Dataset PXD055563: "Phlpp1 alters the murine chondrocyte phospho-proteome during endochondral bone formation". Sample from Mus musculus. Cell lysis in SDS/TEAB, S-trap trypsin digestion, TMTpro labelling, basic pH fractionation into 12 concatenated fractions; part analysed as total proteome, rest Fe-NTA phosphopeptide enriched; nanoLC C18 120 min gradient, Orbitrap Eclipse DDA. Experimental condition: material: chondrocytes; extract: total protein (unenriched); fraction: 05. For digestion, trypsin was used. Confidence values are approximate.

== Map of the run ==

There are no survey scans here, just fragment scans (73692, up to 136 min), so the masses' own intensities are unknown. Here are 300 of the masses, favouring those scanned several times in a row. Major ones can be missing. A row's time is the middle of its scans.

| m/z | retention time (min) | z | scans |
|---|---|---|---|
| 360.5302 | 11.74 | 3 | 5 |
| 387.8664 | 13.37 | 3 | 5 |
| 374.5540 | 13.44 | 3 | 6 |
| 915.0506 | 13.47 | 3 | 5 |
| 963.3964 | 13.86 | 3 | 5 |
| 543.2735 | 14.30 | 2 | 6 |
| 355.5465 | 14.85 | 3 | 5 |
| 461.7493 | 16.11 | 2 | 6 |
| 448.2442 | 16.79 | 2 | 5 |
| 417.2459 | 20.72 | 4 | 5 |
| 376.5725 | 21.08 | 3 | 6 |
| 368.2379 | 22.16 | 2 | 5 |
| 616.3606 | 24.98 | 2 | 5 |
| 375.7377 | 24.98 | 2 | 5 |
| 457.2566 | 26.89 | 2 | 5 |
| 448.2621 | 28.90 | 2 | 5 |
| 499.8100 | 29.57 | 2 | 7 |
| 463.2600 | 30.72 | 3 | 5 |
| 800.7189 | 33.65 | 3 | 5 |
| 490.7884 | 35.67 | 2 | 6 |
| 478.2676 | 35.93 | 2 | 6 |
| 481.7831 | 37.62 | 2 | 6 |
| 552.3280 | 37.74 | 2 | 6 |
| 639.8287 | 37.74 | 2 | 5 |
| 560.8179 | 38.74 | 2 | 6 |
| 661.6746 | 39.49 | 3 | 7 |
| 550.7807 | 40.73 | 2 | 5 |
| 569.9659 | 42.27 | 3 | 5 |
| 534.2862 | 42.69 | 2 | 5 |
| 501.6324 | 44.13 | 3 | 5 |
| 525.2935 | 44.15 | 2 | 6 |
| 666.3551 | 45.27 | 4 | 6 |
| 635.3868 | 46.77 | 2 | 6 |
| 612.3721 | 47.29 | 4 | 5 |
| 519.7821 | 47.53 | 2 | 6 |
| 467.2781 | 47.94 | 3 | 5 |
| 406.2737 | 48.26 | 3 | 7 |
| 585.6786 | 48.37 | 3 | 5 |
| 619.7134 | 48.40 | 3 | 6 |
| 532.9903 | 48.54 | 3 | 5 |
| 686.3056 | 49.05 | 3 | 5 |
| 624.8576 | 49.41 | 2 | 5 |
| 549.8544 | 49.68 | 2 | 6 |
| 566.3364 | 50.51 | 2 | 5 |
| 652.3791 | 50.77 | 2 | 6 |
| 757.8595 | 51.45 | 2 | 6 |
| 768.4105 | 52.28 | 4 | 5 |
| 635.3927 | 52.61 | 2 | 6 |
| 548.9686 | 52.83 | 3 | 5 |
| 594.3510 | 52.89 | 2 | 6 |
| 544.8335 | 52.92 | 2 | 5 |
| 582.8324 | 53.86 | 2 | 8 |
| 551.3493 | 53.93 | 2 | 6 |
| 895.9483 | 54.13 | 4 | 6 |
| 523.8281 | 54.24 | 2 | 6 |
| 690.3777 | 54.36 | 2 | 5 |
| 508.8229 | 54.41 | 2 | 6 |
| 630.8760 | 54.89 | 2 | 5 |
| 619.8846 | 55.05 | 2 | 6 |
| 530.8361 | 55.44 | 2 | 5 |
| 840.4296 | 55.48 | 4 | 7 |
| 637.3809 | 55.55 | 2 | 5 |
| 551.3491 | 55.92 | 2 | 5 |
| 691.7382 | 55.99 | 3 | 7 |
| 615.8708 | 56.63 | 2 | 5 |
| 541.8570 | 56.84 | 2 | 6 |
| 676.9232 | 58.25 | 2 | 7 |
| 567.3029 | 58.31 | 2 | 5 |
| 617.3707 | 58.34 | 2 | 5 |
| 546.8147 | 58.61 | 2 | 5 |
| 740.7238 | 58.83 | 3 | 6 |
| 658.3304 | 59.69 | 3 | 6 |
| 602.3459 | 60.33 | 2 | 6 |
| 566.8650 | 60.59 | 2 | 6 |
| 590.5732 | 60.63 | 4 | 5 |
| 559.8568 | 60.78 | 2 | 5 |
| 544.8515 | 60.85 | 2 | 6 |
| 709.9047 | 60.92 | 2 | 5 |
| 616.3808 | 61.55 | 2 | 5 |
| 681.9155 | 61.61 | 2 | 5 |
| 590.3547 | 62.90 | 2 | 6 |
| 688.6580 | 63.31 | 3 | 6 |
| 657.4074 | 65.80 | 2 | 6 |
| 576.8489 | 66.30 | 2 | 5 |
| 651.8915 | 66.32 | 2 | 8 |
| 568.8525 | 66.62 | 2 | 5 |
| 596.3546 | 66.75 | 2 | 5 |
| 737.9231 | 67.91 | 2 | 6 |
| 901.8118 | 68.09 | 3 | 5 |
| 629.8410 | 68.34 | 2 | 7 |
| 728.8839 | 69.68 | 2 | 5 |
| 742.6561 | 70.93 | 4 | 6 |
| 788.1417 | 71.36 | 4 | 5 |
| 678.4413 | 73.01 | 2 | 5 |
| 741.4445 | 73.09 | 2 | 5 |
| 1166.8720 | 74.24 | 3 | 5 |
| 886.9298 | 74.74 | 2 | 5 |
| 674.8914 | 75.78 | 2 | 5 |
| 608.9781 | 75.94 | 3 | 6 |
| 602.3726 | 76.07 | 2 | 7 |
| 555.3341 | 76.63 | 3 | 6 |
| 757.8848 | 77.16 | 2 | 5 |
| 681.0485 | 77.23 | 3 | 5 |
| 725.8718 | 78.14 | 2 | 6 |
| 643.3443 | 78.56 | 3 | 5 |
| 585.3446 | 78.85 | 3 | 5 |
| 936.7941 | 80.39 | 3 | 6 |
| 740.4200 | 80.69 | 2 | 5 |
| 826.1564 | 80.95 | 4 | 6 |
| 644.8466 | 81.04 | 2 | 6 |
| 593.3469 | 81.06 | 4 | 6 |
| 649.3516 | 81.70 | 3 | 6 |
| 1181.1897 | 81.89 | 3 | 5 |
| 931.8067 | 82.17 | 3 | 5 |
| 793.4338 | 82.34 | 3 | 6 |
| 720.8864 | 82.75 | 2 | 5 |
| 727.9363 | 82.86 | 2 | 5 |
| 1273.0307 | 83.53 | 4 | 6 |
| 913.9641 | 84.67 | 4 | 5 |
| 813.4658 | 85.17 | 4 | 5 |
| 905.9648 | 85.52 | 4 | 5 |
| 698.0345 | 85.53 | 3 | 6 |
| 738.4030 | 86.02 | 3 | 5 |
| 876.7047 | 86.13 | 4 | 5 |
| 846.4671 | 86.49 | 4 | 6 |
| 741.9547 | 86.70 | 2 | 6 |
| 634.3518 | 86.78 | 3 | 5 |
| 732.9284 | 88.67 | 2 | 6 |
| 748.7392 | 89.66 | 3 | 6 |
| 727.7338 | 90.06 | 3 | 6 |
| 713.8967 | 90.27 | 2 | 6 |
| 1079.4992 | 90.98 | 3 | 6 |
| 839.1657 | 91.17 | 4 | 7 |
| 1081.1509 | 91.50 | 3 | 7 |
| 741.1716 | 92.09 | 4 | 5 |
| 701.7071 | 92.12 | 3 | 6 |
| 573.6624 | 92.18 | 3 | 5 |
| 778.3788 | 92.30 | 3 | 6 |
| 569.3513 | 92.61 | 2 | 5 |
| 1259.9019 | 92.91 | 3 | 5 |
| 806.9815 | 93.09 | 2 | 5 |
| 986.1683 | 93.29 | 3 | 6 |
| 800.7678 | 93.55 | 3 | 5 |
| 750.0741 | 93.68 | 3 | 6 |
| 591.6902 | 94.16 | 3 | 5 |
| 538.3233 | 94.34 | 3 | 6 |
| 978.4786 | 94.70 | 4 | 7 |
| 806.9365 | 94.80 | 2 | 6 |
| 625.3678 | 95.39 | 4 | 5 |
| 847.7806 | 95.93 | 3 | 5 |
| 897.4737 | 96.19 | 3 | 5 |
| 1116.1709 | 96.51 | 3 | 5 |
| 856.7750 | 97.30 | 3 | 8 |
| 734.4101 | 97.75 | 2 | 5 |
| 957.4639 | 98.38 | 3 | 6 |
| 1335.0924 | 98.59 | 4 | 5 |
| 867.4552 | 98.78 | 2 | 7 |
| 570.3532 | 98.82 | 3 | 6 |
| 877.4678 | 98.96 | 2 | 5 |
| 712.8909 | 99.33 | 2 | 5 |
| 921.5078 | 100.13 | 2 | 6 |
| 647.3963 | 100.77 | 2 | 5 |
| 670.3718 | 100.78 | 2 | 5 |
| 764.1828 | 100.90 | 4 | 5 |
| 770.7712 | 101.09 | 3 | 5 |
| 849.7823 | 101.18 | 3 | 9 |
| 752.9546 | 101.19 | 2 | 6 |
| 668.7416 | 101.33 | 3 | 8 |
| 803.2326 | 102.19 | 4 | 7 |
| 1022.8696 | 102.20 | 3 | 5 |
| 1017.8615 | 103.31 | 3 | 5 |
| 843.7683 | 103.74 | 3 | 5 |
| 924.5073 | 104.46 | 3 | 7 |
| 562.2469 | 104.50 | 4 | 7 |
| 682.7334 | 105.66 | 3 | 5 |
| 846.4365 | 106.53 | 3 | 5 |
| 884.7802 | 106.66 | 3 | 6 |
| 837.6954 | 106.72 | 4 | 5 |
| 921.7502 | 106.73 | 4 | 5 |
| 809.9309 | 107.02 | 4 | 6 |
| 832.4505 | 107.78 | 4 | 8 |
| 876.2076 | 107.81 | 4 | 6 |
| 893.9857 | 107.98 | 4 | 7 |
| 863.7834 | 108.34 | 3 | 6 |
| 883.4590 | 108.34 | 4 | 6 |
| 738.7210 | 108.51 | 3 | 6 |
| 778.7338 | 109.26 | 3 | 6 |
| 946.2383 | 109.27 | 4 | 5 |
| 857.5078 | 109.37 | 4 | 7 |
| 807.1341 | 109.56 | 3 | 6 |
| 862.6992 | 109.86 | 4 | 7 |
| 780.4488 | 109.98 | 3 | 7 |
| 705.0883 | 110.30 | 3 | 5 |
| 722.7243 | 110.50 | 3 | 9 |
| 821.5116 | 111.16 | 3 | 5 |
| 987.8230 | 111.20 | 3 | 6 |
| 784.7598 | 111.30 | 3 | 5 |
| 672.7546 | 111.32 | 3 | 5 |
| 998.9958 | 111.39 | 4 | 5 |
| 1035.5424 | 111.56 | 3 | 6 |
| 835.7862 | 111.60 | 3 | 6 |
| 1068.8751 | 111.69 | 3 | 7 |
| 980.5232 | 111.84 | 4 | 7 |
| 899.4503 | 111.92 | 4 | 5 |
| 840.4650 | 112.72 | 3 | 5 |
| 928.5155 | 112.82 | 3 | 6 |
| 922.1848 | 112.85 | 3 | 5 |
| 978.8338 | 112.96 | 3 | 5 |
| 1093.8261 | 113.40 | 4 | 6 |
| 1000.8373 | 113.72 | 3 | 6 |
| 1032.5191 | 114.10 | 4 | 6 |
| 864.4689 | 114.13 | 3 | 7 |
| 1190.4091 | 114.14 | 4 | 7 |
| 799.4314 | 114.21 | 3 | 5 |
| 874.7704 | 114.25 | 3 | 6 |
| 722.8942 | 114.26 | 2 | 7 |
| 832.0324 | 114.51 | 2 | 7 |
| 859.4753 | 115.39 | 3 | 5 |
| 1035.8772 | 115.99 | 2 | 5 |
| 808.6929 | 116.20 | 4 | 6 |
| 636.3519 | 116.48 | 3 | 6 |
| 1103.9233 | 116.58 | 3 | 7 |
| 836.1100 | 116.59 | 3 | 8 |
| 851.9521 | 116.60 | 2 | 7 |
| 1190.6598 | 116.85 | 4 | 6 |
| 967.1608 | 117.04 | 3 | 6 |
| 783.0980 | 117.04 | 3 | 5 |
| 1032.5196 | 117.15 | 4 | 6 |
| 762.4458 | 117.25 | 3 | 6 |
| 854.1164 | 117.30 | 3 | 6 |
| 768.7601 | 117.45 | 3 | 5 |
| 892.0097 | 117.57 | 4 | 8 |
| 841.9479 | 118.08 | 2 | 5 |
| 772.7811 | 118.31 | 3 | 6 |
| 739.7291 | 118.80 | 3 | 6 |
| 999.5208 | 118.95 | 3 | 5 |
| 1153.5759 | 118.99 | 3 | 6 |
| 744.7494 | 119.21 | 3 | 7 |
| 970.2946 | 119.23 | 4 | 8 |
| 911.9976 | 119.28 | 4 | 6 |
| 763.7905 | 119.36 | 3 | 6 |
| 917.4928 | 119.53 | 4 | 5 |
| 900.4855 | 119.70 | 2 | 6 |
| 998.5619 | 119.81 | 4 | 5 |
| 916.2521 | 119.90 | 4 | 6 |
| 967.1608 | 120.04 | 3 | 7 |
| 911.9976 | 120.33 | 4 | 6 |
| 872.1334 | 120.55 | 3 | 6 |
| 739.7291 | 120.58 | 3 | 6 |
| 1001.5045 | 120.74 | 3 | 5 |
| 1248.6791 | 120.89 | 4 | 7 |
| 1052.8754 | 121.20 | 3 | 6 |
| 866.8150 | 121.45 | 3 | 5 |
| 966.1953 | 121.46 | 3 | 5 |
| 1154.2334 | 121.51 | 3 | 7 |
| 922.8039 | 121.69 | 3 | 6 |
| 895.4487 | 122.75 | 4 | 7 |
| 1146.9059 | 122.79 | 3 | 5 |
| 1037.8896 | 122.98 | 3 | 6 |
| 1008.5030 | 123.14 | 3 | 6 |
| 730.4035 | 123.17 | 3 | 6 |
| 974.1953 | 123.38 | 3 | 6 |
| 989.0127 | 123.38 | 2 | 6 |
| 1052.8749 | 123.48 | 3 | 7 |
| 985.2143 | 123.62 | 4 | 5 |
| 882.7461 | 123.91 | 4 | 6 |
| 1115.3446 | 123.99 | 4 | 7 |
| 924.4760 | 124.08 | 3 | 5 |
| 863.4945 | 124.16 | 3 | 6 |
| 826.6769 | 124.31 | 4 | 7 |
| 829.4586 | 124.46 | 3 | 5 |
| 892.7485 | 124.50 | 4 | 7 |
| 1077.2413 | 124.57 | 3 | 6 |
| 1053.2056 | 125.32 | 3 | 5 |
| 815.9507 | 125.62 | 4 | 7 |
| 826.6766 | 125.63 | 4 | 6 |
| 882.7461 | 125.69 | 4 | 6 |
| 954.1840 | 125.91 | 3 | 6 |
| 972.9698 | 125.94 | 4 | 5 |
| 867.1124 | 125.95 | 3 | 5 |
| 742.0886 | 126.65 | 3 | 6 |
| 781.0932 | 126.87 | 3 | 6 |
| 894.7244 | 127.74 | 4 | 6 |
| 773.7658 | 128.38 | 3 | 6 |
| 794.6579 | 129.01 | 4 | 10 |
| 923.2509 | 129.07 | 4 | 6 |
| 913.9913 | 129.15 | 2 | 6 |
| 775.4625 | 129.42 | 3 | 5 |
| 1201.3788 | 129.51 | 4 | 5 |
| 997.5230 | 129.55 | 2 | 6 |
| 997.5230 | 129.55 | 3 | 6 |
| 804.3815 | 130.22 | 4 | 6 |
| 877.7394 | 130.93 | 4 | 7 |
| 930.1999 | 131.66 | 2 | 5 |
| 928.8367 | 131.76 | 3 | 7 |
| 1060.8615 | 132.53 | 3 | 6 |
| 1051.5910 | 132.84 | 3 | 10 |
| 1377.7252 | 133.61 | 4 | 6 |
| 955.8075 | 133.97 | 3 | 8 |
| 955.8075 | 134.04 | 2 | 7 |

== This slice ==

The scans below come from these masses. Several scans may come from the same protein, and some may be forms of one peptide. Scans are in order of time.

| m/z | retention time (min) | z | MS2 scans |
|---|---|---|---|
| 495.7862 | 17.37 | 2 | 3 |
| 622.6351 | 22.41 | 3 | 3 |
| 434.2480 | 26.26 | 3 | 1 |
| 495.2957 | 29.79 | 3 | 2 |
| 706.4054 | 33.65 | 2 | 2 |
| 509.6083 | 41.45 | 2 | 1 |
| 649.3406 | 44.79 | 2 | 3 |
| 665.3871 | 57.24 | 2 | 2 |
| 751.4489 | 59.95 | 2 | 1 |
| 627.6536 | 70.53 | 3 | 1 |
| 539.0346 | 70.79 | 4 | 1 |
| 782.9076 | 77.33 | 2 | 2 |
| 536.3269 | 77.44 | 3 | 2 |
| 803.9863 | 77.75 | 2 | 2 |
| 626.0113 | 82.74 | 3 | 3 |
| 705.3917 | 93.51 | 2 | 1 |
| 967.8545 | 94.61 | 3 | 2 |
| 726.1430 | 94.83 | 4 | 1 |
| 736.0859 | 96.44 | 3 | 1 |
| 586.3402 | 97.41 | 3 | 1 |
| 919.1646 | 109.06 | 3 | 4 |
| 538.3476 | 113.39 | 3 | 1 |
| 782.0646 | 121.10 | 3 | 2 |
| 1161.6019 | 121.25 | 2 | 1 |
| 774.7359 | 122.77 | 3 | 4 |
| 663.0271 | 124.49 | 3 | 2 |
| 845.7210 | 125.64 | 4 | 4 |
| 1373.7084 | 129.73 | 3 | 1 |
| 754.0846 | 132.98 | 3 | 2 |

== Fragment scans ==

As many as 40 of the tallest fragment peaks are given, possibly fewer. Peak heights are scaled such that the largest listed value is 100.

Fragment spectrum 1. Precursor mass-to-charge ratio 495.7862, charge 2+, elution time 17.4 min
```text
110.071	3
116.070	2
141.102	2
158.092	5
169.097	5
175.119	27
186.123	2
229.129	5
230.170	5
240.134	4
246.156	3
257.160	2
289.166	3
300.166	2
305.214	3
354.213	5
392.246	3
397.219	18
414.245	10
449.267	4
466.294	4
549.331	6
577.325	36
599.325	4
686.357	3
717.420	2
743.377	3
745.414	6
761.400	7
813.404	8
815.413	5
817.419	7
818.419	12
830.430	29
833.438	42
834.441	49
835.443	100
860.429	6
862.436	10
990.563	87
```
Fragment assignments: 158.09 (y1-NH3+), 175.12 (y1+), 229.13 (y2-NH3+), 240.13 (int. PAA), 246.16 (y2+), 300.17 (y6++), 305.21 (whole tag), 392.25 (b1+), 397.22 (y4-NH3+), 414.25 (y4+), 449.27 (b2+), 549.33 (a3+), 577.33 (b3+), 599.33 (y6+), 717.42 (a5+), 745.41 (b5+), 990.56 (precursor+)
Candidate: (+304.21)-SGQPAAR (99%)
Source protein: DEAH (Asp-Glu-Ala-His) box polypeptide 37 (Dhx37, Q6NZL1)

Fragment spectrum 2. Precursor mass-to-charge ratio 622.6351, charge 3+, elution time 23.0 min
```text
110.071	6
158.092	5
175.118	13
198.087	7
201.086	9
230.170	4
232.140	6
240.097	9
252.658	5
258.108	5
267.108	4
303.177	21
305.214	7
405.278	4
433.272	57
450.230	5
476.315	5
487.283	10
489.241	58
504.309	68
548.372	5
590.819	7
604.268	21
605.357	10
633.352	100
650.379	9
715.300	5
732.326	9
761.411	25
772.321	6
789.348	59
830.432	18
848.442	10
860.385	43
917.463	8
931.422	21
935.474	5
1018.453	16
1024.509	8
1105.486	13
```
Fragment assignments: 158.09 (y1-NH3+), 175.12 (y1+), 201.09 (int. AE), 232.14 (y2+), 240.10 (int. EQ-H2O), 258.11 (int. EQ), 303.18 (y3+), 305.21 (whole tag), 405.28 (a1+), 433.27 (b1+), 476.32 (a2+), 487.28 (b2-NH3+), 489.24 (y5+), 504.31 (b2+), 604.27 (y6+), 605.36 (a3+), 633.35 (b3+), 715.30 (y7-NH3+), 732.33 (y7+), 761.41 (b4+), 772.32 (y8-NH3+), 789.35 (y8+), 830.43 (b5-H2O+), 848.44 (b5+), 860.39 (y9+), 917.46 (b6-H2O+), 931.42 (y10+), 935.47 (b6+), 1018.45 (y11+), 1105.49 (y12+)
Candidate: (+304.21)-QAEQSSAAGQDGEAGR (99%)
Source protein: RNA-binding protein PNO1 (Pno1, Q9CPS7)

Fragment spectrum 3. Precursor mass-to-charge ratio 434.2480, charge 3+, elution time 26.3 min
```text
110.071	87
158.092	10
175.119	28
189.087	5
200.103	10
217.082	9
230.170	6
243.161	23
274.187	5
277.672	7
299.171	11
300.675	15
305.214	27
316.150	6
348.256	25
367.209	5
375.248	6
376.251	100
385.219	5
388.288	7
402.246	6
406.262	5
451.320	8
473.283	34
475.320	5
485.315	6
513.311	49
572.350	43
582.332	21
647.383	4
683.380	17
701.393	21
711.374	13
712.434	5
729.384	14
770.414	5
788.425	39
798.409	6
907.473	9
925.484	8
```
Fragment assignments: 110.07 (immonium H), 158.09 (y1-NH3+), 175.12 (y1+), 189.09 (int. SE-CO), 200.10 (int. AQ), 217.08 (int. SE), 274.19 (y2+), 299.17 (int. VAQ), 300.68 (b3++), 305.21 (whole tag), 316.15 (int. SEV), 348.26 (a1+), 376.25 (b1+), 385.22 (y3-NH3+), 402.25 (y3+), 473.28 (y4+), 485.32 (a2+), 513.31 (b2+), 572.35 (y5+), 582.33 (b3-H2O+), 683.38 (y6-H2O+), 701.39 (y6+), 711.37 (b4-H2O+), 729.38 (b4+), 770.41 (y7-H2O+), 788.43 (y7+), 907.47 (y8-H2O+), 925.48 (y8+)
Candidate: (+304.21)-AHSEVAQVR (99%)
Source protein: Ankycorbin (Rai14, Q9EP71)

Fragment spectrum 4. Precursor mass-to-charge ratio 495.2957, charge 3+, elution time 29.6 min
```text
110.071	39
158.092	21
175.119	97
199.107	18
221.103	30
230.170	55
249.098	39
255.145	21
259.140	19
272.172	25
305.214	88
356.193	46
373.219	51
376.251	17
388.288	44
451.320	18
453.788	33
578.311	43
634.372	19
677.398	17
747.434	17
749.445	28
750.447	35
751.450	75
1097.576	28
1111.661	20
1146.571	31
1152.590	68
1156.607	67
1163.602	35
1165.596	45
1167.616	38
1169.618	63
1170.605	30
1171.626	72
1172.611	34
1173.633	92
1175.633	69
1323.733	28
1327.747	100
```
Fragment assignments: 158.09 (y1-NH3+), 175.12 (y1+), 259.14 (y2-NH3+), 305.21 (whole tag), 356.19 (y3-NH3+), 373.22 (y3+), 376.25 (b1+), 453.79 (y5++), 578.31 (b3+), 1111.66 (b5+)
Candidate: (+304.21)-ASDTK(+304.21)PTR (99%)
Source protein: THO complex subunit 1 (Thoc1, Q8R3N6)

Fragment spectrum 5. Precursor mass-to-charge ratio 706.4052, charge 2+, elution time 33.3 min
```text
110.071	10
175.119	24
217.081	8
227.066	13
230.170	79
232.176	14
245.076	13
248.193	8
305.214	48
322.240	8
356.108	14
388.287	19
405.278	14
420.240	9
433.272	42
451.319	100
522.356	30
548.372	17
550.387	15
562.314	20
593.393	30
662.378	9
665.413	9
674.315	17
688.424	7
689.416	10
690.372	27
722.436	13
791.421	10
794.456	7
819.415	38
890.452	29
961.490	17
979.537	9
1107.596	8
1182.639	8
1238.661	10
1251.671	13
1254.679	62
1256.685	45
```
Fragment assignments: 305.21 (whole tag), 405.28 (a1+), 433.27 (b1+), 451.32 (y1+), 522.36 (y2+), 562.31 (b2+), 593.39 (y3+), 662.38 (a3+), 690.37 (b3+), 722.44 (y4+), 791.42 (a4+), 819.42 (b4+), 890.45 (b5+), 961.49 (b6+), 979.54 (y6+)
Candidate: (+304.21)-QEQEAAK(+304.21) (99%)
Source protein: Cysteine--tRNA ligase, cytoplasmic (Cars1, Q9ER72)

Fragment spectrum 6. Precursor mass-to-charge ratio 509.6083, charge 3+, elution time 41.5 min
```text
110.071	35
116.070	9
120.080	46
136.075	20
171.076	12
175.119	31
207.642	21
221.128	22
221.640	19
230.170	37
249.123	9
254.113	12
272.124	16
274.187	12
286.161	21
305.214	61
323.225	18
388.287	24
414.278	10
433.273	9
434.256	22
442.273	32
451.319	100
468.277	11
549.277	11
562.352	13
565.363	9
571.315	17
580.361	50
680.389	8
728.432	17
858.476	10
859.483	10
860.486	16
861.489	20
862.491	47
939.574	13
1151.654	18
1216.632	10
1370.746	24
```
Fragment assignments: 110.07 (immonium H), 120.08 (immonium F), 221.64 (b1++), 286.16 (b2++), 305.21 (whole tag), 414.28 (a1+), 442.27 (b1+), 451.32 (y1+), 565.36 (y2+), 571.32 (b2+), 680.39 (y3+)
Candidate: (+304.21)-HEFEDNK(+304.21) (99%)
Source protein: C3H1-type domain-containing protein (Zc3h7a, Q3UBH9)

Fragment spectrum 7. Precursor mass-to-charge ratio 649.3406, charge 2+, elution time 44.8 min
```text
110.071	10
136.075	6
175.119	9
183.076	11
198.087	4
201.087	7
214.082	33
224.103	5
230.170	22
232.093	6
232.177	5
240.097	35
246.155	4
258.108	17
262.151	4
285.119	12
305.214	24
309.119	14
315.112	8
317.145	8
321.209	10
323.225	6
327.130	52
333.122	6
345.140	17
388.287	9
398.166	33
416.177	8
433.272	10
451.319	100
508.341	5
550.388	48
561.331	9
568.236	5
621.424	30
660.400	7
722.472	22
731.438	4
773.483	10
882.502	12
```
Fragment assignments: 183.08 (b2-H2O+), 201.09 (b2+), 214.08 (int. SGS-H2O), 232.09 (int. SGS), 240.10 (b3-H2O+), 258.11 (b3+), 305.21 (whole tag), 315.11 (int. AC(+57.02)T-H2O), 317.15 (a4+), 327.13 (b4-H2O+), 333.12 (int. AC(+57.02)T), 345.14 (b4+), 398.17 (b5-H2O+), 416.18 (b5+), 451.32 (y1+), 550.39 (y2+), 621.42 (y3+), 722.47 (y4+), 882.50 (y5+)
Candidate: (+42.01)-ASGSAC(+57.02)TAVK(+304.21) (99%)
Source protein: S-methyl-5'-thioadenosine phosphorylase (Mtap, Q9CQ65)

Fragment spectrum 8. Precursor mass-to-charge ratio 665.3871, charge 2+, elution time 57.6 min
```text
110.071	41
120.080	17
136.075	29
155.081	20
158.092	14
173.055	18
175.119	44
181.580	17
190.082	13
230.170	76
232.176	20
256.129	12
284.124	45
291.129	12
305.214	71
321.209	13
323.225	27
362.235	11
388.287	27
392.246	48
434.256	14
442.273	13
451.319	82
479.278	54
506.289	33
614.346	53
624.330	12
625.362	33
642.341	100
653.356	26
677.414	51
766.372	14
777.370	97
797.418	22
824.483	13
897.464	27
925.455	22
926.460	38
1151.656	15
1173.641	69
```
Fragment assignments: 305.21 (whole tag), 392.25 (b1+), 451.32 (y1+), 506.29 (b3+), 766.37 (b5+), 824.48 (y4+)
Candidate: (+304.21)-SGGEMLK(+304.21) (90%)
Source protein: HEAT repeat-containing protein 5B (Heatr5b, Q8C547)

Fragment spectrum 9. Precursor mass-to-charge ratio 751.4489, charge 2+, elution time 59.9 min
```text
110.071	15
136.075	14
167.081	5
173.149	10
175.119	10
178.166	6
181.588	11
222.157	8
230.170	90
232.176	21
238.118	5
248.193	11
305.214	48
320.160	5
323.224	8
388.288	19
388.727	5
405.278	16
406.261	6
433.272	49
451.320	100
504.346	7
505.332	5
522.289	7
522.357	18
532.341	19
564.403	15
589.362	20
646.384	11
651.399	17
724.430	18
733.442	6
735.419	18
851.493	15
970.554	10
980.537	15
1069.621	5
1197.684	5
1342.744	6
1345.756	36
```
Fragment assignments: 136.08 (immonium Y), 305.21 (whole tag), 320.16 (int. VGY), 405.28 (a1+), 433.27 (b1+), 451.32 (y1+), 504.35 (a2+), 505.33 (y2-NH3+), 522.36 (y2+), 532.34 (b2+), 589.36 (b3+), 651.40 (y3+), 733.44 (y4-NH3+), 851.49 (b5+), 970.55 (y6+), 980.54 (b6+), 1069.62 (y7+)
Candidate: (+304.21)-QVGYVEAK(+304.21) (99%)
Source protein: Lysyl oxidase homolog 2 (Loxl2, P58022)

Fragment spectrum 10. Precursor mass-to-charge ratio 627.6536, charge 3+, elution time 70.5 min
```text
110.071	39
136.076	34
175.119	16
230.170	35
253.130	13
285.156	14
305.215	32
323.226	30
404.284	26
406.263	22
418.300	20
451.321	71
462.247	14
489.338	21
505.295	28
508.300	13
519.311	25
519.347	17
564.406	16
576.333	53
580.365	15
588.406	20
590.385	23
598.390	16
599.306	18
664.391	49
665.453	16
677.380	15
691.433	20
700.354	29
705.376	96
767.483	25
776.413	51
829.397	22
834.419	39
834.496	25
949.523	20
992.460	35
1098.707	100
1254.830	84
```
Fragment assignments: 110.07 (immonium H), 136.08 (immonium Y), 175.12 (y1+), 305.22 (whole tag), 404.28 (b1+), 462.25 (y3+), 519.31 (b2+), 576.33 (b3+), 599.31 (y4+), 677.38 (a4+), 700.35 (y5+), 705.38 (b4+), 776.41 (b5+), 829.40 (y6+), 992.46 (y7+)
Candidate: (+304.21)-VN(+0.98)GEAIYETHTWR (99%)
Source protein: Plasma alpha-L-fucosidase (Fuca2, Q99KR8)

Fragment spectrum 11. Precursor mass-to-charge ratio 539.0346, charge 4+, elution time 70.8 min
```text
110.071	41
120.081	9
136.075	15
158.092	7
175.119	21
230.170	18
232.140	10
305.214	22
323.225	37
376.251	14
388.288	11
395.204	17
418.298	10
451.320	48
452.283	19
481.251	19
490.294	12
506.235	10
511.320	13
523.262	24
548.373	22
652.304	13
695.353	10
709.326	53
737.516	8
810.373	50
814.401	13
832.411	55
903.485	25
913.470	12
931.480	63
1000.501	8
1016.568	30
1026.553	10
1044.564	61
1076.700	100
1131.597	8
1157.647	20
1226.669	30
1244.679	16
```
Fragment assignments: 110.07 (immonium H), 136.08 (immonium Y), 158.09 (y1-NH3+), 175.12 (y1+), 232.14 (y2+), 305.21 (whole tag), 395.20 (y3+), 506.24 (y4-NH3+), 523.26 (y4+), 652.30 (y5+), 709.33 (y6+), 810.37 (y7+), 814.40 (b5-H2O+), 832.41 (b5+), 903.49 (a6+), 913.47 (b6-H2O+), 931.48 (b6+), 1016.57 (a7+), 1026.55 (b7-H2O+), 1044.56 (b7+), 1157.65 (b8+), 1226.67 (b9-H2O+), 1244.68 (b9+)
Candidate: (+304.21)-HSSTDVLLSVTGEQYGR (99%)
Source protein: Stromal cell-derived factor 2 (Sdf2, Q9DCT5)

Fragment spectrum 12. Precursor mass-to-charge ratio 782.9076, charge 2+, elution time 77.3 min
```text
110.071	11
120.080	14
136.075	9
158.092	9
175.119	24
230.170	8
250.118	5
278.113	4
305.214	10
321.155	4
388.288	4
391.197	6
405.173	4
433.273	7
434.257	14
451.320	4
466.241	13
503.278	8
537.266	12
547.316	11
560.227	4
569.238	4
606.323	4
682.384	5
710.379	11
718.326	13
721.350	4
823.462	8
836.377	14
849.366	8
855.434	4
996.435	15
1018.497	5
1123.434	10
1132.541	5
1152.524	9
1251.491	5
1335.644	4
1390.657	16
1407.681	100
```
Fragment assignments: 120.08 (immonium F), 136.08 (immonium Y), 158.09 (y1-NH3+), 175.12 (y1+), 305.21 (whole tag), 321.16 (y2-NH3+), 391.20 (int. NYL), 405.17 (int. FEQ), 433.27 (b1+), 466.24 (y3+), 547.32 (b2+), 682.38 (a3+), 710.38 (b3+), 823.46 (b4+), 855.43 (y6+), 1018.50 (y7+), 1132.54 (y8+)
Candidate: (+304.21)-QNYLFEQYR (99%)
Source protein: Cysteine--tRNA ligase, cytoplasmic (Cars1, Q9ER72)

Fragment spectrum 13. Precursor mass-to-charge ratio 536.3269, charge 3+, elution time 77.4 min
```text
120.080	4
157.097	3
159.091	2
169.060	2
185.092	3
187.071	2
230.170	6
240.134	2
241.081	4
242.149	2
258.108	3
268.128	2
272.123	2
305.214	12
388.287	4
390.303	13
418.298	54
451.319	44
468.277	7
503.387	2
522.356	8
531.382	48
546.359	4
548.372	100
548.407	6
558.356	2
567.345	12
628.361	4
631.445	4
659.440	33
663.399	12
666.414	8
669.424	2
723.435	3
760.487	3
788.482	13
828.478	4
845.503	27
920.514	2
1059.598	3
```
Fragment assignments: 157.10 (int. GV), 169.06 (int. EG-H2O), 187.07 (int. EG), 242.15 (int. LQ), 258.11 (int. QE), 272.12 (int. GVD), 305.21 (whole tag), 390.30 (a1+), 418.30 (b1+), 451.32 (y1+), 503.39 (a2+), 531.38 (b2+), 548.37 (y2+), 631.45 (a3+), 659.44 (b3+), 663.40 (y3+), 760.49 (a4+), 788.48 (b4+), 828.48 (b5-NH3+), 845.50 (b5+), 1059.60 (b7+)
Candidate: (+304.21)-ILQEGVDPK(+304.21) (99%)
Source protein: Trifunctional enzyme subunit alpha, mitochondrial (Hadha, Q8BMS1)

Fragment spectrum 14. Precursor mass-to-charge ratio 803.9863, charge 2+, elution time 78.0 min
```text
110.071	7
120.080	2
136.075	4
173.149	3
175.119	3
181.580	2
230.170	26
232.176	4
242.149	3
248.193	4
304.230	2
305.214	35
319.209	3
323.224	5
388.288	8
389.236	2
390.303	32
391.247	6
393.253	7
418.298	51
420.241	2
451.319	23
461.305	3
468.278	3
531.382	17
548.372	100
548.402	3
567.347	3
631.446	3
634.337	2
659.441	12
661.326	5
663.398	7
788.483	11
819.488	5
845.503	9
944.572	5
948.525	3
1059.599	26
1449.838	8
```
The same neutral mass as scan 13, at another charge. The peaks in common include that scan's b2+, b3+, b4+, b5+, b7+, y1+, y2+ and y3+.
Fragment assignments: 242.15 (int. LQ), 305.21 (whole tag), 390.30 (a1+), 418.30 (b1+), 451.32 (y1+), 531.38 (b2+), 548.37 (y2+), 631.45 (a3+), 659.44 (b3+), 663.40 (y3+), 788.48 (b4+), 819.49 (y5+), 845.50 (b5+), 944.57 (b6+), 948.53 (y6+), 1059.60 (b7+)
Candidate: (+304.21)-ILQEGVDPK(+304.21) (99%)
Source protein: Trifunctional enzyme subunit alpha, mitochondrial (Hadha, Q8BMS1)

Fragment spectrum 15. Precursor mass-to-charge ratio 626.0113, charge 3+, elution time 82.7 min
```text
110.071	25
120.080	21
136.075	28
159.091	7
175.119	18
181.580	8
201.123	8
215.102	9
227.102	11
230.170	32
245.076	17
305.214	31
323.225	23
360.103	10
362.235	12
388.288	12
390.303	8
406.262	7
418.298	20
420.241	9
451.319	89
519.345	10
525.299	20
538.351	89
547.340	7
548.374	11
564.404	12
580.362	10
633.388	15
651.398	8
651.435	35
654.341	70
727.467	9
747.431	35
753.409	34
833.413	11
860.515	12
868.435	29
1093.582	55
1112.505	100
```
Fragment assignments: 136.08 (immonium Y), 201.12 (int. IS), 215.10 (int. VD), 245.08 (int. DE), 305.21 (whole tag), 360.10 (int. DED), 362.24 (b1+), 451.32 (y1+), 525.30 (b2+), 538.35 (y2+), 651.44 (y3+), 654.34 (b3+), 753.41 (b4+), 868.44 (b5+), 1112.51 (b7+)
Candidate: (+304.21)-GYEVDEDIISK(+304.21) (99%)
Source protein: Torsin-1A (Tor1a, Q9ER39)

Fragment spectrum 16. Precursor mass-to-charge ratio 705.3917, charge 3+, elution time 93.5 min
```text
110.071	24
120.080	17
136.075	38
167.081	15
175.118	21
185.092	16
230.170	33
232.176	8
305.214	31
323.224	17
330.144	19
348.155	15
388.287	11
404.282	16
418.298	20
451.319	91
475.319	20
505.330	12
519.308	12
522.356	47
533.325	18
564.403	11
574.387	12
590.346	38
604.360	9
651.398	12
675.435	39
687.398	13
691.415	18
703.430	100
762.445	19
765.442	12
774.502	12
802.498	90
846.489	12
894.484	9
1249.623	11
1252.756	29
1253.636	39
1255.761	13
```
Fragment assignments: 136.08 (immonium Y), 167.08 (int. PS-H2O), 185.09 (int. PS), 305.21 (whole tag), 330.14 (int. PSY-H2O), 348.16 (int. PSY), 418.30 (b1+), 451.32 (y1+), 505.33 (a2+), 522.36 (y2+), 533.33 (b2+), 590.35 (b3+), 651.40 (y3+), 675.44 (a4+), 703.43 (b4+), 765.44 (y4+), 774.50 (a5+), 802.50 (b5+), 894.48 (y5+)
Candidate: (+304.21)-LDGLVPSYAENEAK(+304.21) (99%)
Source protein: Anthrax toxin receptor 2 (Antxr2, Q6DFX2)

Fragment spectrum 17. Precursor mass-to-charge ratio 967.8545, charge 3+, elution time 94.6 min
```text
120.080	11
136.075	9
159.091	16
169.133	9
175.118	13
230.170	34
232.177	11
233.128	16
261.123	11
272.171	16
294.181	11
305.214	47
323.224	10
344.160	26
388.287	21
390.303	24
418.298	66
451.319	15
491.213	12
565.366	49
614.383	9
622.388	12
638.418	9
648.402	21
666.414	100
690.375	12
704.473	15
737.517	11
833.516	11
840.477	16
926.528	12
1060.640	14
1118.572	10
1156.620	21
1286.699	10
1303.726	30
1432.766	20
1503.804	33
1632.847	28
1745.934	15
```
Fragment assignments: 120.08 (immonium F), 136.08 (immonium Y), 175.12 (y1+), 233.13 (int. PY-CO), 261.12 (int. PY), 272.17 (y2+), 305.21 (whole tag), 390.30 (a1+), 418.30 (b1+), 491.21 (int. PYTE), 565.37 (b2+), 638.42 (a3+), 648.40 (b3-H2O+), 666.41 (b3+), 704.47 (y3+), 833.52 (y4+), 926.53 (b5+), 1060.64 (y6+), 1118.57 (y16++), 1156.62 (b7+), 1286.70 (y8-NH3+), 1303.73 (y8+), 1432.77 (y9+), 1503.80 (y10+), 1632.85 (y11+), 1745.93 (y12+)
Candidate: (+304.21)-LFTPYTEIEAENEQVEK(+304.21)PR (99%)
Source protein: Rab proteins geranylgeranyltransferase component A 1 (Chm, Q9QXG2)

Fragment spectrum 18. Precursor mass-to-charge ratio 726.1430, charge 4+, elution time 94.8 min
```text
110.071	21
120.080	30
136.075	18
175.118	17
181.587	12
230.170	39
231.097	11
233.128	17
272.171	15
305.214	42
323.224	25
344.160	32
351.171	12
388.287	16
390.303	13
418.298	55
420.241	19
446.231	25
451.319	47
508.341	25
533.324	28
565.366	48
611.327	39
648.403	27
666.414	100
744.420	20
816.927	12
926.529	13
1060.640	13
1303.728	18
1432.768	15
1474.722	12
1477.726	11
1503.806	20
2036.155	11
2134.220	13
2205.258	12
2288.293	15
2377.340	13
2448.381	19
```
The same neutral mass as scan 17, at another charge and at about the same time. The peaks in common include that scan's b3+, b5+, y1+, y2+, y6+, y8+, y9+ and y10+.
Fragment assignments: 120.08 (immonium F), 136.08 (immonium Y), 175.12 (y1+), 231.10 (int. TE), 272.17 (y2+), 305.21 (whole tag), 390.30 (a1+), 418.30 (b1+), 565.37 (b2+), 648.40 (b3-H2O+), 666.41 (b3+), 816.93 (y11++), 926.53 (b5+), 1060.64 (y6+), 1303.73 (y8+), 1432.77 (y9+), 1503.81 (y10+)
Candidate: (+304.21)-LFTPYTEIEAENEQVEK(+304.21)PR (99%)
Source protein: Rab proteins geranylgeranyltransferase component A 1 (Chm, Q9QXG2)

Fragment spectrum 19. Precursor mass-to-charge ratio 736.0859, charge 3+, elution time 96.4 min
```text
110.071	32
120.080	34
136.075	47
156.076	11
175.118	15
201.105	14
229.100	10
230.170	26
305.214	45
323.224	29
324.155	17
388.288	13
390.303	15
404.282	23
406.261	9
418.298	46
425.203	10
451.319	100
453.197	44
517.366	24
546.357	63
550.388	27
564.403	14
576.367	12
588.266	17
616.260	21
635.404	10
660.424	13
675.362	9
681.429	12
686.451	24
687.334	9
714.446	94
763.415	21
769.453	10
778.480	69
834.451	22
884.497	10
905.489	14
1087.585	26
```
Fragment assignments: 136.08 (immonium Y), 201.11 (int. PM-CO), 229.10 (int. PM), 305.21 (whole tag), 324.16 (int. PPE), 390.30 (a1+), 418.30 (b1+), 451.32 (y1+), 453.20 (int. PPEE), 546.36 (b2+), 550.39 (y2+), 616.26 (int. PPEEY), 681.43 (y3+), 686.45 (a4+), 714.45 (b4+), 778.48 (y4+)
Candidate: (+304.21)-IQPAPPEEYVPMVK(+304.21) (99%)
Source protein: Focal adhesion kinase 1 (Ptk2, P34152)

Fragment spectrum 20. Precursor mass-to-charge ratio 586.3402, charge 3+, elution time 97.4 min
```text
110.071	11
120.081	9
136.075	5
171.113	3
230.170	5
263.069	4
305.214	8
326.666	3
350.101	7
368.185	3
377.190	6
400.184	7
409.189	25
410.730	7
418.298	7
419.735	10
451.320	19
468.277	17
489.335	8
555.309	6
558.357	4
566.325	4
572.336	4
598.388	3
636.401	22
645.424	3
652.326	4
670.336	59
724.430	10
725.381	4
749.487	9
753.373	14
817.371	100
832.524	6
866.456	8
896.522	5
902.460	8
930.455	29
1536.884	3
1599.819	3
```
Fragment assignments: 110.07 (immonium H), 120.08 (immonium F), 305.21 (whole tag), 418.30 (b1+), 451.32 (y1+), 489.34 (b2+), 636.40 (b3+), 724.43 (y3+), 749.49 (b4+), 832.52 (b5-CH4SO+), 896.52 (b5+)
Candidate: (+304.21)-LAFLM(+15.99)HSWK(+304.21) (99%)
Source protein: Cysteine--tRNA ligase, cytoplasmic (Cars1, Q9ER72)

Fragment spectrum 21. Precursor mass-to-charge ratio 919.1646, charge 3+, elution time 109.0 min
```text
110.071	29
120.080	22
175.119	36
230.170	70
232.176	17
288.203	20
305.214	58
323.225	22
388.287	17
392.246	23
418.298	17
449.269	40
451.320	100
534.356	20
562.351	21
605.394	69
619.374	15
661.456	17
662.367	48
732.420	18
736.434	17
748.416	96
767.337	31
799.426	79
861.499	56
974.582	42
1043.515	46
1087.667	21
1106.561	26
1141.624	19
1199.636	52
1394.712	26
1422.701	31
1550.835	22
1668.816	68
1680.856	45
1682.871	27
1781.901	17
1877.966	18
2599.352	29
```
Fragment assignments: 305.21 (whole tag), 392.25 (b1+), 449.27 (b2+), 451.32 (y1+), 534.36 (a3+), 562.35 (b3+), 605.39 (y3+), 619.37 (b4+), 736.43 (y4+), 748.42 (b5+), 861.50 (b6+), 974.58 (b7+), 1087.67 (b8+), 1668.82 (y13+), 1781.90 (y14+), 1877.97 (y15-NH3+)
Candidate: (+304.21)-SGLGELILPENEPGSSIMPGK(+304.21) and a sodium ion in place of a proton (+21.982 Da), position not fixed by the fragments (90%)
Source protein: Fumarate hydratase, mitochondrial (Fh, P97807)

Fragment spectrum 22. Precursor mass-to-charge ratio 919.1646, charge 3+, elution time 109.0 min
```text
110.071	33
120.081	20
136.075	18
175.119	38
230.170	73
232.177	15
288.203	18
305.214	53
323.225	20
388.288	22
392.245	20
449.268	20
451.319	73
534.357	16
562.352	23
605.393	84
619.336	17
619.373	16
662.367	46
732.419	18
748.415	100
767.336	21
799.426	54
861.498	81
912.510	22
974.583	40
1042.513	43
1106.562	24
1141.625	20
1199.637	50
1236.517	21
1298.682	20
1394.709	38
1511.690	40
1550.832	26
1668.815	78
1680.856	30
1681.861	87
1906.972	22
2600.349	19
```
The same precursor as scan 21 and at about the same time. A modification may sit on another residue here, which would move the fragments between the two sites. The peaks in common include that scan's b3+, b4+, b5+, b6+, b7+, y1+, y3+ and y13+.
Fragment assignments: 305.21 (whole tag), 392.25 (b1+), 449.27 (b2+), 451.32 (y1+), 534.36 (a3+), 562.35 (b3+), 605.39 (y3+), 619.37 (b4+), 748.42 (b5+), 861.50 (b6+), 974.58 (b7+), 1668.82 (y13+), 1906.97 (b16+)
Candidate: (+304.21)-SGLGELILPENEPGSSIMPGK(+304.21) with a sodium ion in place of a proton (+21.982 Da); the site is not settled (90%)
Source protein: Fumarate hydratase, mitochondrial (Fh, P97807)

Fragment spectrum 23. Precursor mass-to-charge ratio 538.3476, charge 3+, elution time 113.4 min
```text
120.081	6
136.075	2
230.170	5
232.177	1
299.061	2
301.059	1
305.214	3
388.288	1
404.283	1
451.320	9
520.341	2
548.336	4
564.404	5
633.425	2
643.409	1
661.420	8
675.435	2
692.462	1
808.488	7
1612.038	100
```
Fragment assignments: 120.08 (immonium F), 305.21 (whole tag), 404.28 (b1+), 451.32 (y1+), 520.34 (a3+), 548.34 (b3+), 564.40 (y2+), 633.43 (a4+), 643.41 (b4-H2O+), 661.42 (b4+), 675.44 (y3-NH3+), 692.46 (y3+), 808.49 (b5+)
Candidate: (+304.21)-VGSIFLQLK(+304.21) (99%)
Source protein: COMM domain-containing protein 7 (Commd7, Q8BG94)

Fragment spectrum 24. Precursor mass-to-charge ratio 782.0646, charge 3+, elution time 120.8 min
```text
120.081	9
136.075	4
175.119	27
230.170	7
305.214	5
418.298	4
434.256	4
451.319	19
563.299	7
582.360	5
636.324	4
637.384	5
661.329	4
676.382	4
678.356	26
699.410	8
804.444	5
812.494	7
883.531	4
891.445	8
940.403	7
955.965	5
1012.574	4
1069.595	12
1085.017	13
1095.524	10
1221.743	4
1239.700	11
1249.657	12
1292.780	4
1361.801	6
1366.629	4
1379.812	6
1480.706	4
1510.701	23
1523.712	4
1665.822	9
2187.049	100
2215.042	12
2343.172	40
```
Fragment assignments: 120.08 (immonium F), 175.12 (y1+), 305.21 (whole tag), 434.26 (b1+), 563.30 (b2+), 661.33 (y5-NH3+), 676.38 (b3+), 678.36 (y5+), 804.44 (b4+), 891.45 (y15++), 955.97 (y16++), 1095.52 (b7+), 1249.66 (y10+), 1523.71 (y13-NH3+)
Candidate: (+304.21)-EEIQPGDMVIIDQFIDR, carrying a sodium ion in place of a proton (+21.982 Da) at an undetermined site (40%)
Source protein: S-methyl-5'-thioadenosine phosphorylase (Mtap, Q9CQ65), if the peptide is right

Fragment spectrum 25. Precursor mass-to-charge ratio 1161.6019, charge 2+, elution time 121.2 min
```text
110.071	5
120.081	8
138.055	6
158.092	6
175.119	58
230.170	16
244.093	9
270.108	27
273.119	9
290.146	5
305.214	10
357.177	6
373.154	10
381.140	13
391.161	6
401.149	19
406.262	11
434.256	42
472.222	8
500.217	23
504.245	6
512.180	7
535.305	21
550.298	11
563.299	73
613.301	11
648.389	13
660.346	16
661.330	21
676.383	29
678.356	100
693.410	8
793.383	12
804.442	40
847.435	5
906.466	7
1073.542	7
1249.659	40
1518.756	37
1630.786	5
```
Fragment assignments: 120.08 (immonium F), 158.09 (y1-NH3+), 175.12 (y1+), 244.09 (int. DQ), 270.11 (int. PGD), 273.12 (y2-NH3+), 290.15 (y2+), 305.21 (whole tag), 357.18 (int. IDQ), 391.16 (int. DQF), 401.15 (int. PGDM), 406.26 (a1+), 434.26 (b1+), 500.22 (int. PGDMV), 504.25 (int. IDQF), 535.31 (a2+), 550.30 (y4+), 563.30 (b2+), 613.30 (int. PGDMVI), 648.39 (a3+), 660.35 (y5-H2O+), 661.33 (y5-NH3+), 676.38 (b3+), 678.36 (y5+), 793.38 (y6+), 804.44 (b4+), 906.47 (y7+), 1073.54 (b7+), 1249.66 (y10+), 1518.76 (y13+)
Candidate: (+304.21)-EEIQPGDMVIIDQFIDR (99%)
Source protein: S-methyl-5'-thioadenosine phosphorylase (Mtap, Q9CQ65)

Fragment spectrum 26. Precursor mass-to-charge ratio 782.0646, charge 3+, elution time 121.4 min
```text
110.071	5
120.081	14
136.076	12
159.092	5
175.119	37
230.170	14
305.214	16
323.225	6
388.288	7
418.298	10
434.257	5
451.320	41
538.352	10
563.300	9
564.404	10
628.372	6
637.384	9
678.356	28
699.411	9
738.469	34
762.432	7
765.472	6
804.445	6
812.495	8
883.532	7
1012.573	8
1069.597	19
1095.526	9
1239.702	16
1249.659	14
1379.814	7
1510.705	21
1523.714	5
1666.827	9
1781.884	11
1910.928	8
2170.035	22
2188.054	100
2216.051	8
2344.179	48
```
Fragment assignments: 120.08 (immonium F), 175.12 (y1+), 305.21 (whole tag), 434.26 (b1+), 563.30 (b2+), 678.36 (y5+), 804.45 (b4+), 1095.53 (b7+), 1249.66 (y10+), 1523.71 (y13-NH3+), 1666.83 (b12+), 1781.88 (y15+), 1910.93 (y16+), 2344.18 (precursor+)
Candidate: (+304.21)-EEIQPGDMVIIDQFIDR plus a sodium ion in place of a proton (+21.982 Da), site not determined (40%)
Source protein: S-methyl-5'-thioadenosine phosphorylase (Mtap, Q9CQ65), if the peptide is right

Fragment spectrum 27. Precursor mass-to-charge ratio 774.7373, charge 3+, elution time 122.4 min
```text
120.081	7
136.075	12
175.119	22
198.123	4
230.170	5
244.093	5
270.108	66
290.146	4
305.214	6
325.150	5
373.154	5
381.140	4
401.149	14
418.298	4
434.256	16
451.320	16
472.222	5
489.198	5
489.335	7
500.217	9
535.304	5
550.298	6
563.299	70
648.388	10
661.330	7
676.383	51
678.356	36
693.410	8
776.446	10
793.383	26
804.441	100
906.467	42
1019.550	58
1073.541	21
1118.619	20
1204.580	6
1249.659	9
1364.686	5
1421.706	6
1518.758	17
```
Same neutral mass as scan 25, in a different charge state. Recurring here: that scan's y1+, y2+, y4+, y5+, y6+, y7+, y10+ and y13+.
Fragment assignments: 120.08 (immonium F), 175.12 (y1+), 244.09 (int. DQ), 270.11 (int. PGD), 290.15 (y2+), 305.21 (whole tag), 401.15 (int. PGDM), 434.26 (b1+), 500.22 (int. PGDMV), 535.30 (a2+), 550.30 (y4+), 563.30 (b2+), 648.39 (a3+), 661.33 (y5-NH3+), 676.38 (b3+), 678.36 (y5+), 776.45 (a4+), 793.38 (y6+), 804.44 (b4+), 906.47 (y7+), 1019.55 (y8+), 1073.54 (b7+), 1118.62 (y9+), 1204.58 (b8+), 1249.66 (y10+), 1364.69 (y11+), 1421.71 (y12+), 1518.76 (y13+)
Candidate: (+304.21)-EEIQPGDMVIIDQFIDR (99%)
Source protein: S-methyl-5'-thioadenosine phosphorylase (Mtap, Q9CQ65)

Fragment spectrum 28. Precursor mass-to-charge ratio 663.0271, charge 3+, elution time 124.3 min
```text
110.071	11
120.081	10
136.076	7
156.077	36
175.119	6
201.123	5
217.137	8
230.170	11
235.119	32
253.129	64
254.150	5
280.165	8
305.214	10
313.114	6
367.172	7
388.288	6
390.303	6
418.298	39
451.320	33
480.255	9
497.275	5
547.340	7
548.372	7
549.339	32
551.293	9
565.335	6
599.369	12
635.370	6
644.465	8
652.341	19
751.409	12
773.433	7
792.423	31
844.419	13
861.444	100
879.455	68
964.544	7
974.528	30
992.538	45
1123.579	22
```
Fragment assignments: 110.07 (immonium H), 156.08 (y1+), 201.12 (int. SL), 235.12 (y2-H2O+), 253.13 (y2+), 305.21 (whole tag), 367.17 (y3+), 390.30 (a1+), 418.30 (b1+), 480.26 (y4+), 549.34 (b2+), 551.29 (y5+), 652.34 (y6+), 751.41 (y7+), 792.42 (b4+), 861.44 (b5-H2O+), 879.46 (b5+), 964.54 (a6+), 974.53 (b6-H2O+), 992.54 (b6+), 1123.58 (b7+)
Candidate: (+304.21)-LMNESLMLVTALNPH (99%)
Source protein: Fumarate hydratase, mitochondrial (Fh, P97807)

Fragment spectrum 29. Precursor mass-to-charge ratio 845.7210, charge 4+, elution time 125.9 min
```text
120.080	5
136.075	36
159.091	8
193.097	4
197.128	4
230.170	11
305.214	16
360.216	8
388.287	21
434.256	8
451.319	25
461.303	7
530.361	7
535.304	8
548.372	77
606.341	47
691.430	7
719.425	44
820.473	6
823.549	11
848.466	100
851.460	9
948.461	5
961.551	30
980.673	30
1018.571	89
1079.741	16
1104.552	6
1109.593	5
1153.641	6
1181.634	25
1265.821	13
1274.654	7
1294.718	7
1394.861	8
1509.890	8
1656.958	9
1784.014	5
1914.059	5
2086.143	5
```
Fragment assignments: 120.08 (immonium F), 136.08 (immonium Y), 159.09 (immonium W), 305.21 (whole tag), 434.26 (b1+), 451.32 (y1+), 530.36 (y2-H2O+), 535.30 (b2+), 548.37 (y2+), 606.34 (b3+), 691.43 (a4+), 719.43 (b4+), 820.47 (y8-NH3++), 848.47 (b5+), 961.55 (b6+), 980.67 (y3+), 1018.57 (b7+), 1079.74 (y4+), 1153.64 (a8+), 1181.63 (b8+), 1265.82 (y5+), 1294.72 (b9+), 1394.86 (y6+), 1509.89 (y7+), 1656.96 (y8+), 1914.06 (y10+), 2086.14 (y12+)
Candidate: (+304.21)-ETAIELGYLTAEQFDEWVK(+304.21)PK(+304.21) (99%)
Source protein: Fumarate hydratase, mitochondrial (Fh, P97807)
Likely co-fragmented peptide: (+304.21)-TYDTYVGIGWLIPGMDK(+304.21), 3+, precursor 846.46. Ions: 851.46 (y5+), 948.46 (b5+), 1104.55 (b7+), 1274.65 (b9+)

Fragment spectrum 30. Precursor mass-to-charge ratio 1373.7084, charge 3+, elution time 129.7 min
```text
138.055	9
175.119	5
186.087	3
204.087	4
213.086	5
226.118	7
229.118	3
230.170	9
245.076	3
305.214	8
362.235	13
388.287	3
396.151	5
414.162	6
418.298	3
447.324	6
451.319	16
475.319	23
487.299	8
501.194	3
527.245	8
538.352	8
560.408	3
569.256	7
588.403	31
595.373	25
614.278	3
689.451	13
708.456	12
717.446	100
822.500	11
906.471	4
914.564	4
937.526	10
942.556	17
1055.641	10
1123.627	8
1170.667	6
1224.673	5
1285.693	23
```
Fragment assignments: 186.09 (int. AN), 213.09 (int. DP), 226.12 (int. PQ), 229.12 (int. ID), 245.08 (int. DE), 305.21 (whole tag), 362.24 (b1+), 414.16 (int. PDSN), 447.32 (a2+), 451.32 (y1+), 475.32 (b2+), 527.25 (int. PDSNL), 538.35 (y2+), 560.41 (a3+), 569.26 (int. PQIDD), 588.40 (b3+), 595.37 (y3+), 689.45 (a4+), 708.46 (y4+), 717.45 (b4+), 822.50 (y5+), 914.56 (a6+), 937.53 (y6+), 942.56 (b6+), 1055.64 (b7+), 1123.63 (y8+), 1170.67 (b8+), 1224.67 (y9+), 1285.69 (b9+)
Candidate: (+304.21)-GLLEPQIDDPDSNLEEVIDEANALTSVDNLGSK(+304.21) (99%)
Source protein: Endonuclease domain-containing 1 protein (Endod1, Q8C522)

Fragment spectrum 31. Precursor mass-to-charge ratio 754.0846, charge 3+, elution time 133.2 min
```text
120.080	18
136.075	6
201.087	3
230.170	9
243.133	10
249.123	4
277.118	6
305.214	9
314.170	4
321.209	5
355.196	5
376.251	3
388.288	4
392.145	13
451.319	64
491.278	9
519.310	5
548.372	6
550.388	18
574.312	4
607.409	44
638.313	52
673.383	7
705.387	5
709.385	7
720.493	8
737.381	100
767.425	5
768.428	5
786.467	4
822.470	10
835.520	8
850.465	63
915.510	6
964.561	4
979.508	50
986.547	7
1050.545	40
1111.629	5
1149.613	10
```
Fragment assignments: 120.08 (immonium F), 201.09 (int. EA), 243.13 (int. IE), 249.12 (int. FE-CO), 277.12 (int. FE), 305.21 (whole tag), 314.17 (int. IEA), 376.25 (b1+), 392.15 (int. FED), 451.32 (y1+), 491.28 (b2+), 550.39 (y2+), 574.31 (b3-CH4SO+), 607.41 (y3+), 638.31 (b3+), 673.38 (b4-CH4SO+), 709.39 (a4+), 720.49 (y4+), 737.38 (b4+), 786.47 (b5-CH4SO+), 822.47 (a5+), 835.52 (y5+), 850.47 (b5+), 915.51 (b6-CH4SO+), 964.56 (y6+), 979.51 (b6+), 986.55 (b7-CH4SO+), 1050.55 (b7+), 1111.63 (y7+), 1149.61 (b8+)
Candidate: (+304.21)-ADM(+15.99)VIEAVFEDLGVK(+304.21) (99%)
Source protein: Trifunctional enzyme subunit alpha, mitochondrial (Hadha, Q8BMS1)

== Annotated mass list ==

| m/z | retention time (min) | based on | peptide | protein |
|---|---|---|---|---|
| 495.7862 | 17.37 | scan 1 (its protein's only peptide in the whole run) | (+304.21)-SGQPAAR | Dhx37 (rests on one peptide) |
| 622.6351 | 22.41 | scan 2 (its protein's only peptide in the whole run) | (+304.21)-QAEQSSAAGQDGEAGR | Pno1 (rests on one peptide) |
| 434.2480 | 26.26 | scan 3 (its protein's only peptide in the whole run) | (+304.21)-AHSEVAQVR | Rai14 (rests on one peptide) |
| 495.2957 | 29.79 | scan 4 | (+304.21)-ASDTK(+304.21)PTR | Thoc1 |
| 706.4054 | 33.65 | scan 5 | (+304.21)-QEQEAAK(+304.21) | Cars1 |
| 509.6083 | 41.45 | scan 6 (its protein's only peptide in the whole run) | (+304.21)-HEFEDNK(+304.21) | Zc3h7a (rests on one peptide) |
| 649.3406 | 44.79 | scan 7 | (+42.01)-ASGSAC(+57.02)TAVK(+304.21) | Mtap |
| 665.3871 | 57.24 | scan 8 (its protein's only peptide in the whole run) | (+304.21)-SGGEMLK(+304.21) | Heatr5b (rests on one peptide) |
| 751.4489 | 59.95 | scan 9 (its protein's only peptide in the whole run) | (+304.21)-QVGYVEAK(+304.21) | Loxl2 (rests on one peptide) |
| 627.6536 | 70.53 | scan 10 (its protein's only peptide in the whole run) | (+304.21)-VN(+0.98)GEAIYETHTWR | Fuca2 (rests on one peptide) |
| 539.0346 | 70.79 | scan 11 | (+304.21)-HSSTDVLLSVTGEQYGR | Sdf2 |
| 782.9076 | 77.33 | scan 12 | (+304.21)-QNYLFEQYR | Cars1 |
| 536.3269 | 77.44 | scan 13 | (+304.21)-ILQEGVDPK(+304.21) | Hadha |
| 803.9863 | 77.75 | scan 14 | (+304.21)-ILQEGVDPK(+304.21) | Hadha |
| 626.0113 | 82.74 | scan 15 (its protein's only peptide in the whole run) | (+304.21)-GYEVDEDIISK(+304.21) | Tor1a (rests on one peptide) |
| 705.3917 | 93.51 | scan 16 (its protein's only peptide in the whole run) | (+304.21)-LDGLVPSYAENEAK(+304.21) | Antxr2 (rests on one peptide) |
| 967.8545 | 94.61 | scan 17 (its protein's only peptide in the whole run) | (+304.21)-LFTPYTEIEAENEQVEK(+304.21)PR | Chm (rests on one peptide) |
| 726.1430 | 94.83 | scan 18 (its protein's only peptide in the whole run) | (+304.21)-LFTPYTEIEAENEQVEK(+304.21)PR | Chm (rests on one peptide) |
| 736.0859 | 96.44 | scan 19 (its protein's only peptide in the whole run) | (+304.21)-IQPAPPEEYVPMVK(+304.21) | Ptk2 (rests on one peptide) |
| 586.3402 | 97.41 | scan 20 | (+304.21)-LAFLM(+15.99)HSWK(+304.21) | Cars1 |
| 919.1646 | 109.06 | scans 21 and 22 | (+304.21)-SGLGELILPENEPGSSIMPGK(+304.21) plus a sodium ion in place of a proton (+21.982 Da), site not determined | Fh |
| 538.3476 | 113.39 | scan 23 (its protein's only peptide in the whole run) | (+304.21)-VGSIFLQLK(+304.21) | Commd7 (rests on one peptide) |
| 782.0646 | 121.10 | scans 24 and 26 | (+304.21)-EEIQPGDMVIIDQFIDR and a sodium ion in place of a proton (+21.982 Da), position not fixed by the fragments (only a guess) | Mtap, if the peptide is right |
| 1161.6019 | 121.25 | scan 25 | (+304.21)-EEIQPGDMVIIDQFIDR | Mtap |
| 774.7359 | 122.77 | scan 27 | (+304.21)-EEIQPGDMVIIDQFIDR | Mtap |
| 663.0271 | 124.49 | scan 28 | (+304.21)-LMNESLMLVTALNPH | Fh |
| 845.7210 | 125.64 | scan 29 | (+304.21)-ETAIELGYLTAEQFDEWVK(+304.21)PK(+304.21) | Fh |
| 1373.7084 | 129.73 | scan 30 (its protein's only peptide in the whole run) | (+304.21)-GLLEPQIDDPDSNLEEVIDEANALTSVDNLGSK(+304.21) | Endod1 (rests on one peptide) |
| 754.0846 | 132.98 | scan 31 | (+304.21)-ADM(+15.99)VIEAVFEDLGVK(+304.21) | Hadha |

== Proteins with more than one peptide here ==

- Scans 5, 12 and 20: 3 peptides of Cysteine--tRNA ligase, cytoplasmic (Cars1, Q9ER72). These scans cover residues 191-199, 514-522 and 756-762 of its 831 residues.
- Scans 7, 25 and 27: 2 peptides of S-methyl-5'-thioadenosine phosphorylase (Mtap, Q9CQ65). These scans cover residues 2-11 and 100-116 of its 283 residues. Scans 24 and 26 may belong here too.
- Scans 13, 14 and 31: 2 peptides of Trifunctional enzyme subunit alpha, mitochondrial (Hadha, Q8BMS1). These scans cover residues 441-455 and 561-569 of its 763 residues.
- Scans 21, 22, 28 and 29: 3 peptides of Fumarate hydratase, mitochondrial (Fh, P97807). These scans cover residues 348-368, 445-459 and 481-501 of its 507 residues.